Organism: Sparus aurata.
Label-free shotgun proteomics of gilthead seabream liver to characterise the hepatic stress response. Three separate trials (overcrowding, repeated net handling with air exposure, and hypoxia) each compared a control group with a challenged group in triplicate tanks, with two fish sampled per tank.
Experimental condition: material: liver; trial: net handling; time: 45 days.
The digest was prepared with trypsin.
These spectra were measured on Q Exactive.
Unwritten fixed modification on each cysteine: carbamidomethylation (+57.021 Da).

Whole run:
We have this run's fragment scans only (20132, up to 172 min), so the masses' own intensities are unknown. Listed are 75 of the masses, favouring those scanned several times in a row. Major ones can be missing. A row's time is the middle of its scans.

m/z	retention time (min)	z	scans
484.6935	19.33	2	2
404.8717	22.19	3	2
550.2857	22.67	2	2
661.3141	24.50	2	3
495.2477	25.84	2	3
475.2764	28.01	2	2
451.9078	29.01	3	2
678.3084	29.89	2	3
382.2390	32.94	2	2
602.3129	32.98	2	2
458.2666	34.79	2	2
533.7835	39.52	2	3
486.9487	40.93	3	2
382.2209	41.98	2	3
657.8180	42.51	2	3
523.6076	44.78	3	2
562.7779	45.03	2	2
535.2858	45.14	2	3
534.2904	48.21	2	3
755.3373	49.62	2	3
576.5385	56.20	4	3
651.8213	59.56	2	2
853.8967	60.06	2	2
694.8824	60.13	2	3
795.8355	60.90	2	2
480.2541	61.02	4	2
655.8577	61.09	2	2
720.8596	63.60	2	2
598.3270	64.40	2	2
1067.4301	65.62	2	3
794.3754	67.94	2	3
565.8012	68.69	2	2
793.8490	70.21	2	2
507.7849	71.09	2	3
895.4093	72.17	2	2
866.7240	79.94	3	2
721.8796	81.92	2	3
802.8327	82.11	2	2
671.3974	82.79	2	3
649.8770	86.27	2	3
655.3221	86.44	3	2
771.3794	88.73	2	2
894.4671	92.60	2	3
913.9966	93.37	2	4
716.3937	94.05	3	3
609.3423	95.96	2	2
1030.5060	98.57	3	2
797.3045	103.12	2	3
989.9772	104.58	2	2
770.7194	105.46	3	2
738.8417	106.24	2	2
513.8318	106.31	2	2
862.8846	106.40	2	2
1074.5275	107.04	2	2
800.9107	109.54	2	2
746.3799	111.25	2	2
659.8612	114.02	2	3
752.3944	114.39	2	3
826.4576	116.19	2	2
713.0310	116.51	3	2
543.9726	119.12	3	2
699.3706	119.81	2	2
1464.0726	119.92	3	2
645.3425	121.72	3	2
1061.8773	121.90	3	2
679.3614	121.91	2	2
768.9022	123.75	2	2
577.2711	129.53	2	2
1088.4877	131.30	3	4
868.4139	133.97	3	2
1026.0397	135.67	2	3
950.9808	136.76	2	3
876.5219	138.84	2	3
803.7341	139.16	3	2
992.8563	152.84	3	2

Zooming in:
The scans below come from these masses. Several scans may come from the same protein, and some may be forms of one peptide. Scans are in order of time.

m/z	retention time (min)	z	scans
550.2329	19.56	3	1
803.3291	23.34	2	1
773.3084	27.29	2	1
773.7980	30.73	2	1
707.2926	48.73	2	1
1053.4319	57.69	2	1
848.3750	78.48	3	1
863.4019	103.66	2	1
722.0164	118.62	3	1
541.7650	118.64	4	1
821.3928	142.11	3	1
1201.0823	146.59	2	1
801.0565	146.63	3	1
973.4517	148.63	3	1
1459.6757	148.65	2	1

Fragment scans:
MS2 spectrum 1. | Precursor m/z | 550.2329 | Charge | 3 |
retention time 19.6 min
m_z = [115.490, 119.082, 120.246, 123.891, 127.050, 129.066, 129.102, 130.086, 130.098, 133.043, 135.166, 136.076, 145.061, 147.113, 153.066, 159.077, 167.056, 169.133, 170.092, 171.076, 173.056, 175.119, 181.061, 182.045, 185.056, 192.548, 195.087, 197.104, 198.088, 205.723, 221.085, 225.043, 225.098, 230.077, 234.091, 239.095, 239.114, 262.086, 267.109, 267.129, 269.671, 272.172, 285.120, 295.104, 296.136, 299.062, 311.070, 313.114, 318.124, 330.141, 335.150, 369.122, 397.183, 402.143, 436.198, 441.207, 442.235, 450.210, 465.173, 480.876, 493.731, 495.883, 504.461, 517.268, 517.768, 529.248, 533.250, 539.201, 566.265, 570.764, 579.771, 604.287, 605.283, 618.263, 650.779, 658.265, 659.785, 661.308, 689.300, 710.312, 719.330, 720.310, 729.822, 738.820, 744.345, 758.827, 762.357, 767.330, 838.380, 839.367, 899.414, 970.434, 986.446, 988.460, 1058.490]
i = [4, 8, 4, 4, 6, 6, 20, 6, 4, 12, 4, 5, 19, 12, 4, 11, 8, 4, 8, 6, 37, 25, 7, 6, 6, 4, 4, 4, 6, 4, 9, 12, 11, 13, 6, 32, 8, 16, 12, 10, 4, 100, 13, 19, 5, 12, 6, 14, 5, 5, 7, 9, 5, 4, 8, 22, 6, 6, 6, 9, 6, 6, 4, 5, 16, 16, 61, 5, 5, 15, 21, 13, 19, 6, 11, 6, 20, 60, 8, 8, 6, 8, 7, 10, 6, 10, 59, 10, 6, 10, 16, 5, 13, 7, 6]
Candidate: N(+0.98)GGTCTASHTGAPTCR
Assignment confidence: 90%
Not ruled out: nothing close
Annotation:
175.119: y1
335.150: y2
436.198: y3
533.250: y4
267.129: y4^2
604.287: y5
661.308: y6
762.357: y7
899.414: y8
450.210: y8^2
986.446: y9
493.731: y9^2
529.248: y10^2
579.771: y11^2
659.785: y12^2
710.312: y13^2
738.820: y14^2
767.330: y15^2
173.056: b2
230.077: b3
318.124: y2-NH3
744.345: y7-H2O
441.207: y8-H2O^2
570.764: y11-H2O^2
650.779: y12-H2O^2
313.114: b4-H2O
145.061: a2
129.066: int GA
159.077: int GT
197.104: int SH-CO
225.098: int SH
234.091: int TC-CO
239.114: int HT
262.086: int TC
296.136: int ASH
397.183: int TASH
133.043: imm(C(cam))

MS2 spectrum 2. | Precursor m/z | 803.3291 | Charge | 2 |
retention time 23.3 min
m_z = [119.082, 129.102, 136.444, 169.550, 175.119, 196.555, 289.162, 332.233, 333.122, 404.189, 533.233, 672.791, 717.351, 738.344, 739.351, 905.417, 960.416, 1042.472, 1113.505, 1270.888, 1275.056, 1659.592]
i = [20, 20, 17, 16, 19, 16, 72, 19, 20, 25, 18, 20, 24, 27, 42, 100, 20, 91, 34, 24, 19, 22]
Candidate: TCACAHGMLAEDNR
Assignment confidence: 99%
Not ruled out: nothing close
Annotation:
175.119: y1
289.162: y2
404.189: y3
533.233: y4
717.351: y6
905.417: y8
1042.472: y9
1113.505: y10
672.791: y12^2
333.122: b3

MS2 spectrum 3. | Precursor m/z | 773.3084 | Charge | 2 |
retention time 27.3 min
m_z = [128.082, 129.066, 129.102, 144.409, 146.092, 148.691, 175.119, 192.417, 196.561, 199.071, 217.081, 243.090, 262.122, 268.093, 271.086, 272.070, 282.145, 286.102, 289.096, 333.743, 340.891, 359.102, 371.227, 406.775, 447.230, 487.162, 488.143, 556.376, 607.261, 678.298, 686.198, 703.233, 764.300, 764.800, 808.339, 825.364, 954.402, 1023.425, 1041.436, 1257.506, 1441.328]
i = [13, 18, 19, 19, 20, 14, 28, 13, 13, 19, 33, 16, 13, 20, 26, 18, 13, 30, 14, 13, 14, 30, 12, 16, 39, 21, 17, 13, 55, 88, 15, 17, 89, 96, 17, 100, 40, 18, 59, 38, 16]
Candidate: QCSESEFACTNGR
Assignment confidence: 99%
Not ruled out: nothing close
Annotation:
175.119: y1
447.230: y4
607.261: y5
678.298: y6
825.364: y7
954.402: y8
1041.436: y9
1257.506: y11
289.096: b2
808.339: y7-NH3
1023.425: y9-H2O
271.086: b2-H2O
272.070: b2-NH3
359.102: b3-NH3
487.162: b4-H2O
488.143: b4-NH3
703.233: b6-H2O
764.300: p-H2O^2
764.800: p-NH3^2
199.071: int SE-H2O
217.081: int SE

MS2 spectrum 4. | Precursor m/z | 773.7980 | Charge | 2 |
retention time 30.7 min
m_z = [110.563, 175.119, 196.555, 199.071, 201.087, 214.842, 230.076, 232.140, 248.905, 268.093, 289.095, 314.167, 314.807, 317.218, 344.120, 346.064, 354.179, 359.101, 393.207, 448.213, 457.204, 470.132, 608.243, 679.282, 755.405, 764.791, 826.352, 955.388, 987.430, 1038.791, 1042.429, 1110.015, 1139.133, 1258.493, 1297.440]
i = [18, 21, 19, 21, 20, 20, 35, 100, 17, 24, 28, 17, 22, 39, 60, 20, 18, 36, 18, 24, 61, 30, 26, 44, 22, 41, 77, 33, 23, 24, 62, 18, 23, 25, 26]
Compared with scan 3, the neutral mass is about 0.98 Da heavier. Shared peaks include that scan's b2 and y1. Moved by the same mass: that scan's y4 to 448.213, y5 to 608.243, y6 to 679.282, y7 to 826.352, y8 to 955.388.
Candidate: QCSESEFACTN(+0.98)GR
Assignment confidence: 99%
Not ruled out: nothing close
Annotation:
175.119: y1
232.140: y2
448.213: y4
608.243: y5
679.282: y6
826.352: y7
955.388: y8
1042.429: y9
1258.493: y11
289.095: b2
359.101: b3-NH3
1297.440: b11-H2O
764.791: p-H2O^2

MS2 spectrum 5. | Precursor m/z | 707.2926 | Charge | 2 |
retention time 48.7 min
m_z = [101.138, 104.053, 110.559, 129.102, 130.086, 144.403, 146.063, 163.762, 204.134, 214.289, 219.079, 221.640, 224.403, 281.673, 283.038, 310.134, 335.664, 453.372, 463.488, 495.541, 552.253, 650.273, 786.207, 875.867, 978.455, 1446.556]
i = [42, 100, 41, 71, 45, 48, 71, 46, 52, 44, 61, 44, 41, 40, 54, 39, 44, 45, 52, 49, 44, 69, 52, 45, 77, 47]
Candidate: MSGCSQLCDDLK
Assignment confidence: 90%
Not ruled out: nothing close
Annotation:
650.273: y5
978.455: y8
219.079: b2
129.102: y1-H2O
130.086: y1-NH3
104.053: imm(M)

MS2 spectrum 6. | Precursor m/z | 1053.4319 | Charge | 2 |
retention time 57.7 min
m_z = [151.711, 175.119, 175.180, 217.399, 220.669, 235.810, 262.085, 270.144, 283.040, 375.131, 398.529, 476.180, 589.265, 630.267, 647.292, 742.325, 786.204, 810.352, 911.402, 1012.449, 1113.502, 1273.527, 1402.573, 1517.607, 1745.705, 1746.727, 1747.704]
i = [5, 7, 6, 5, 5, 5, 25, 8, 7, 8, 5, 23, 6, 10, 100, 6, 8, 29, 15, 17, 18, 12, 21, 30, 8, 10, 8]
Candidate: TCVDIDECTTTYPCSQR
Assignment confidence: 99%
Not ruled out: nothing close
Annotation:
175.119: y1
647.292: y5
810.352: y6
911.402: y7
1012.449: y8
1113.502: y9
1273.527: y10
1402.573: y11
1517.607: y12
1745.705: y14
262.085: b2
476.180: b4
589.265: b5
630.267: y5-NH3
375.131: int CVD

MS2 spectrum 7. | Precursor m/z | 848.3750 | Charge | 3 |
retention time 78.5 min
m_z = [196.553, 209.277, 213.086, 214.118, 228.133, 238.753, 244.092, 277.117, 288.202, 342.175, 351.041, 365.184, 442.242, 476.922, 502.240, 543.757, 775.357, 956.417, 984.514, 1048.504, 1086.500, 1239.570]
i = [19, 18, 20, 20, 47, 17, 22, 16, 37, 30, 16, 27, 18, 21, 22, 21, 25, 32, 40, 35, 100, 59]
Candidate: VNQCPVNEAGCLDPDVCIHMSK
Assignment confidence: 90%
Not ruled out: nothing close
Annotation:
365.184: y3
502.240: y4
775.357: y6
1086.500: y9
543.757: y9^2
214.118: b2
342.175: b3

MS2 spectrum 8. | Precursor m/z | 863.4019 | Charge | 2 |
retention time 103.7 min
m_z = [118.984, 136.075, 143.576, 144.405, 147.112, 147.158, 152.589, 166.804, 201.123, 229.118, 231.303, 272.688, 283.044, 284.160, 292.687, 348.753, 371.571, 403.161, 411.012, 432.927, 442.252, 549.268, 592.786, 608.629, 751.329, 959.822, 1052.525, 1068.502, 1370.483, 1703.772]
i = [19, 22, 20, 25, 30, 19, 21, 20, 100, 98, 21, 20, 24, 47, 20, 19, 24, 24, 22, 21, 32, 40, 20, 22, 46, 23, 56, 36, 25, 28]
Candidate: IDIDSNGFISDCELK
Assignment confidence: 90%
Not ruled out: nothing close
Annotation:
147.112: y1
549.268: y4
751.329: y6
1068.502: y9
229.118: b2
201.123: a2
403.161: int CEL

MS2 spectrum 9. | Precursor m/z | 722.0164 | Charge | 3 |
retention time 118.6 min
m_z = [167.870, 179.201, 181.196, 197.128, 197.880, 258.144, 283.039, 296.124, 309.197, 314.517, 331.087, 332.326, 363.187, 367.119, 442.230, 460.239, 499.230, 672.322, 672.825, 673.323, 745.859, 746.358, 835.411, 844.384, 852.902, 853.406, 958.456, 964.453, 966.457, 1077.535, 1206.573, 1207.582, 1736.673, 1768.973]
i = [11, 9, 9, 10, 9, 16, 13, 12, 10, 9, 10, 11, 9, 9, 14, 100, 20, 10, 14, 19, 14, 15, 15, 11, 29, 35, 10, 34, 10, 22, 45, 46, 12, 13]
Candidate: VREFTMAEIEHFVDPSEK
Assignment confidence: 90%
Not ruled out: nothing close
Annotation:
363.187: y3
460.239: y4
958.456: y8
835.411: b7
964.453: b8
1077.535: b9
1206.573: b10
672.322: b11^2
745.859: b12^2
852.902: b14^2
258.144: y2-H2O
442.230: y4-H2O
746.358: b6-H2O
844.384: b14-NH3^2
499.230: int HFVD
672.825: b11^2+i
673.323: b11^2+2i
853.406: b14^2+i
1207.582: b10+i

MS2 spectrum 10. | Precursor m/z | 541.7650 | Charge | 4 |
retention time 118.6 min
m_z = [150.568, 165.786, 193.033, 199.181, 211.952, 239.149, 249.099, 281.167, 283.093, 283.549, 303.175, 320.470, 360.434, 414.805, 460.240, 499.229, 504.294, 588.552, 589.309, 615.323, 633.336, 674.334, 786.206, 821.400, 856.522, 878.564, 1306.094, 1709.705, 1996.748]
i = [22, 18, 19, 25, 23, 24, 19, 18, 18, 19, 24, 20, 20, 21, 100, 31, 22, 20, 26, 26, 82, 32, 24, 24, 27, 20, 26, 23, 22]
Candidate: VREFTMAEIEHFVDPSEK
Assignment confidence: 60%
Not ruled out: nothing close
Annotation:
460.240: y4
674.334: y6
821.400: y7
633.336: b5
239.149: b2-NH3
615.323: b5-H2O
499.229: int HFVD

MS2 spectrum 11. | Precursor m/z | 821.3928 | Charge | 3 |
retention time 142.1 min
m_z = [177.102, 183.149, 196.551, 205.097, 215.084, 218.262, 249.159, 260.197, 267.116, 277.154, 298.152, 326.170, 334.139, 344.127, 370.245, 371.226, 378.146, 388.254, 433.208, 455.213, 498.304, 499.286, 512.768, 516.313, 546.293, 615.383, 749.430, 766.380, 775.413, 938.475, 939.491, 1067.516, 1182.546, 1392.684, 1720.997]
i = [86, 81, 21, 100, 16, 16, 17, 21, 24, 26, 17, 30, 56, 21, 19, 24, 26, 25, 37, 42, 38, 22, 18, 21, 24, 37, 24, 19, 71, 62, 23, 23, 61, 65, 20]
Candidate: GFEVLYMTEPIDEYCVQQLK
Assignment confidence: 99%
Not ruled out: nothing close
Annotation:
260.197: y2
388.254: y3
516.313: y4
615.383: y5
775.413: y6
938.475: y7
1067.516: y8
1182.546: y9
1392.684: y11
205.097: b2
334.139: b3
433.208: b4
546.293: b5
370.245: y3-H2O
371.226: y3-NH3
498.304: y4-H2O
499.286: y4-NH3
177.102: a2
249.159: int LY-CO
277.154: int LY
326.170: int PID
455.213: int EPID

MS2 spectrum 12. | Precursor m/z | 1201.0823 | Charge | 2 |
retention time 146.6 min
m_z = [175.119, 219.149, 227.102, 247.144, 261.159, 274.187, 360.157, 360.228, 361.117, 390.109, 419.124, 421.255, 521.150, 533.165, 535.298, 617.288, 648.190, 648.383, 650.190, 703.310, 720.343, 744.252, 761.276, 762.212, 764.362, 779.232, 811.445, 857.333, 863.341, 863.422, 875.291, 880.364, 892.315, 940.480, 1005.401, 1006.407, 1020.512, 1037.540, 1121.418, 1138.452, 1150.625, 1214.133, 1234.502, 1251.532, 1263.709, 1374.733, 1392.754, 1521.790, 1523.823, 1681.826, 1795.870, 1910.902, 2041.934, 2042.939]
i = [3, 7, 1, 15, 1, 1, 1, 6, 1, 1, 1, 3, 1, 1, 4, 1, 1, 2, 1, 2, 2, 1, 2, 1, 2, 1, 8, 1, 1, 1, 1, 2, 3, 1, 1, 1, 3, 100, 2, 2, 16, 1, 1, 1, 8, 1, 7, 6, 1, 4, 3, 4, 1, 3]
Candidate: VFIMDNCEELIPEYLNFVR
Assignment confidence: 99%
Not ruled out: nothing close
Annotation:
175.119: y1
274.187: y2
421.255: y3
535.298: y4
648.383: y5
811.445: y6
940.480: y7
1037.540: y8
1150.625: y9
1263.709: y10
1392.754: y11
1521.790: y12
1681.826: y13
1795.870: y14
1910.902: y15
2041.934: y16
247.144: b2
360.228: b3
720.343: b6
880.364: b7
1138.452: b9
1251.532: b10
1020.512: y8-NH3
1374.733: y11-H2O
703.310: b6-NH3
863.341: b7-NH3
1121.418: b9-NH3
1234.502: b10-NH3
219.149: a2
227.102: int PE
261.159: int FI
360.157: int IMD
361.117: int MDN
390.109: int DNC
419.124: int CEE
521.150: int MDNC
533.165: int NCEE
617.288: int PEYLN
764.362: int PEYLNF

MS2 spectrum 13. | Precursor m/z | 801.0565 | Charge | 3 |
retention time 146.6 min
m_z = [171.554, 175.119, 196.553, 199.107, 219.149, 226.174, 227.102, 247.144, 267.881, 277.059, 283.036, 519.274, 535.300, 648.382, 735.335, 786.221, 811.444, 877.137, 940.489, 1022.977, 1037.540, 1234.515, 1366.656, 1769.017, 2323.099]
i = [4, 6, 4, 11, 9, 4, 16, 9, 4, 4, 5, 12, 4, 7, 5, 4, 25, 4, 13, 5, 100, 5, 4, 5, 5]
Same neutral mass as scan 12, in a different charge state and at about the same time. Recurring here: scan 12's b2, y1, y4, y5, y6, y7 and y8.
Candidate: VFIMDNCEELIPEYLNFVR
Assignment confidence: 90%
Not ruled out: nothing close
Annotation:
175.119: y1
535.300: y4
648.382: y5
811.444: y6
940.489: y7
1037.540: y8
519.274: y8^2
247.144: b2
1234.515: b10-NH3
219.149: a2
199.107: int PE-CO
227.102: int PE

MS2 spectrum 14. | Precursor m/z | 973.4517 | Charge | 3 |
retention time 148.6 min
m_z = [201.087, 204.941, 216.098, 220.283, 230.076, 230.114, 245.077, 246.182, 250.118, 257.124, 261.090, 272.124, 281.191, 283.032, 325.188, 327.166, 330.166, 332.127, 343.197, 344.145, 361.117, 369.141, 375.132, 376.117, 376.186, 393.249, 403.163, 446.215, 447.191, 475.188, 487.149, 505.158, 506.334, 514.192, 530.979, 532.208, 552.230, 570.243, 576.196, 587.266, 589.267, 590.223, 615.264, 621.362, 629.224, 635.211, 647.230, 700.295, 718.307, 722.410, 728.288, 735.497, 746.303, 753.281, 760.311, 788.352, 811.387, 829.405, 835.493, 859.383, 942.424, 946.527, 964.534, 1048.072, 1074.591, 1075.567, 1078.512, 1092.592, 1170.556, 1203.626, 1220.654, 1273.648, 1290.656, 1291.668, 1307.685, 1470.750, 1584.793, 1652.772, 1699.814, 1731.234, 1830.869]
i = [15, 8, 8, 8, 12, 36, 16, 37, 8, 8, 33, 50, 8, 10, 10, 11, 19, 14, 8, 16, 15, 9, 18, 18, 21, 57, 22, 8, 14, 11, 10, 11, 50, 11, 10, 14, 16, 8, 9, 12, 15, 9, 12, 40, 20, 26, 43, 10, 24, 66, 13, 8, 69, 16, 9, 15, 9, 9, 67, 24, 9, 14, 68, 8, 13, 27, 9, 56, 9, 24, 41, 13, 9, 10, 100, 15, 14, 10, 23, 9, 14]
Candidate: AAEMEDVITQMDNYSQQELTDLFVK
Assignment confidence: 99%
Not ruled out: nothing close
Annotation:
246.182: y2
393.249: y3
506.334: y4
621.362: y5
722.410: y6
835.493: y7
964.534: y8
1092.592: y9
1220.654: y10
1307.685: y11
1470.750: y12
1584.793: y13
1699.814: y14
1830.869: y15
272.124: b3
403.163: b4
532.208: b5
647.230: b6
746.303: b7
859.383: b8
946.527: y8-H2O
1074.591: y9-H2O
1075.567: y9-NH3
1203.626: y10-NH3
1290.656: y11-NH3
1078.512: y18-NH3^2
514.192: b5-H2O
629.224: b6-H2O
728.288: b7-H2O
942.424: b9-H2O
718.307: a7
201.087: int AE
216.098: int SQ
230.076: int DN
230.114: int TQ
245.077: int ED
257.124: int QQ
261.090: int EM
325.188: int ITQ-H2O
330.166: int LTD
332.127: int AEM
343.197: int ITQ
344.145: int EDV
361.117: int MDN
375.132: int QMD
376.117: int MED
376.186: int DLF
475.188: int MEDV
505.158: int EMED
1291.668: y11-NH3+i

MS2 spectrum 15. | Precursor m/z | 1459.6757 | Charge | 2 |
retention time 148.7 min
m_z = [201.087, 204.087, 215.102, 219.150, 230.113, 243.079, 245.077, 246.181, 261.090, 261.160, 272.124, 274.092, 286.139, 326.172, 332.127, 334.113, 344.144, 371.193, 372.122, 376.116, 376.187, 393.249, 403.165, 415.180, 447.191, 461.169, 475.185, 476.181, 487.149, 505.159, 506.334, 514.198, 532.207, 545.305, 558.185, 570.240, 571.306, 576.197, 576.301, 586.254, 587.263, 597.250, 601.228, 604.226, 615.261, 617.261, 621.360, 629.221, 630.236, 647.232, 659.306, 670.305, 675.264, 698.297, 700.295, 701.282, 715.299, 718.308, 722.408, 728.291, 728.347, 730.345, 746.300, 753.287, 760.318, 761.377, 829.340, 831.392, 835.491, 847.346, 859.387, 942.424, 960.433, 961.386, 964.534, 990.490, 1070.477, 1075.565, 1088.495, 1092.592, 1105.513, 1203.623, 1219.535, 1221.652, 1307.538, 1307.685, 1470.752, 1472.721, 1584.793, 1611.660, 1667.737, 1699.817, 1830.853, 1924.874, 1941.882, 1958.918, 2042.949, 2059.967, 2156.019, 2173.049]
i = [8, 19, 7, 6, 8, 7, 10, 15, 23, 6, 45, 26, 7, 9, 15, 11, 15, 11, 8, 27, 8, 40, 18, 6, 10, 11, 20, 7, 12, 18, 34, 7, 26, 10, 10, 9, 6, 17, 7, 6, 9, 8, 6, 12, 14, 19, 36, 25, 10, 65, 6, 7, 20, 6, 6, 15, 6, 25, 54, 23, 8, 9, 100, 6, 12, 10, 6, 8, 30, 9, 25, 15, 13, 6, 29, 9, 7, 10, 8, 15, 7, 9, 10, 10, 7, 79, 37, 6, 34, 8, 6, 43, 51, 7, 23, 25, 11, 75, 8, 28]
Same neutral mass as scan 14, in a different charge state and at about the same time. Recurring here: scan 14's y7, y8, y9, y11, y12, y13, y14 and y15.
Candidate: AAEMEDVITQMDNYSQQELTDLFVK
Assignment confidence: 99%
Not ruled out: nothing close
Annotation:
246.181: y2
393.249: y3
506.334: y4
621.360: y5
722.408: y6
835.491: y7
964.534: y8
1092.592: y9
1307.685: y11
1470.752: y12
1584.793: y13
1699.817: y14
1830.853: y15
1958.918: y16
2059.967: y17
2173.049: y18
272.124: b3
403.165: b4
532.207: b5
647.232: b6
746.300: b7
859.387: b8
960.433: b9
1088.495: b10
1219.535: b11
1611.660: b14
1075.565: y9-NH3
1203.623: y10-NH3
1941.882: y16-NH3
2042.949: y17-NH3
2156.019: y18-NH3
514.198: b5-H2O
629.221: b6-H2O
728.291: b7-H2O
942.424: b9-H2O
1070.477: b10-H2O
718.308: a7
831.392: a8
201.087: int AE
215.102: int DV
230.113: int TQ
243.079: int EM-H2O
245.077: int ED
261.090: int EM
261.160: int LF
332.127: int AEM
344.144: int EDV
371.193: int QEL
376.116: int MED
376.187: int DLF
461.169: int AEME
475.185: int MEDV
476.181: int TQMD
505.159: int EMED

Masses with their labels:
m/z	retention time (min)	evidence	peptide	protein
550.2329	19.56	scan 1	N(+0.98)GGTCTASHTGAPTCR	LRP1
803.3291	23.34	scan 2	TCACAHGMLAEDNR	LRP1
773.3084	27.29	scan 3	QCSESEFACTNGR	LRP1
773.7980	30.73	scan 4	QCSESEFACTN(+0.98)GR	LRP1
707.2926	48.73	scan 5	MSGCSQLCDDLK	LRP1
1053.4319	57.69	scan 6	TCVDIDECTTTYPCSQR	LRP1
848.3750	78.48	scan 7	VNQCPVNEAGCLDPDVCIHMSK	LRP1
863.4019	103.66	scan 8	IDIDSNGFISDCELK	PLS3
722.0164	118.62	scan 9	VREFTMAEIEHFVDPSEK	GARS1
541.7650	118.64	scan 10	VREFTMAEIEHFVDPSEK (uncertain)	GARS1, if the peptide is right
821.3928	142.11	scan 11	GFEVLYMTEPIDEYCVQQLK	HSP90AB1
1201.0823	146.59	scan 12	VFIMDNCEELIPEYLNFVR	HSP90AB1
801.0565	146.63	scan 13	VFIMDNCEELIPEYLNFVR	HSP90AB1
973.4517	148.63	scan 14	AAEMEDVITQMDNYSQQELTDLFVK	a variant or close relative of GARS1
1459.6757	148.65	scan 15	AAEMEDVITQMDNYSQQELTDLFVK	a variant or close relative of GARS1

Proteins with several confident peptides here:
- Scans 1, 2, 3, 4, 5, 6 and 7: 6 peptides of LDL receptor related protein 1 (LRP1, A0A671UYE3). These scans cover residues 106-127, 2207-2220, 2977-2988, 3007-3023, 3577-3589 and 4248-4263 of its 4526 residues.
- Scans 9, 14 and 15: 2 peptides of Glycine--tRNA ligase (GARS1, A0A671WF47) or of its close relatives. Scan 10 may belong here too.
- Scans 11, 12 and 13: 2 peptides of Heat shock protein 90, alpha (cytosolic), class B member 1 (HSP90AB1, A0A671UEE4). These scans cover residues 417-435 and 564-583 of its 782 residues.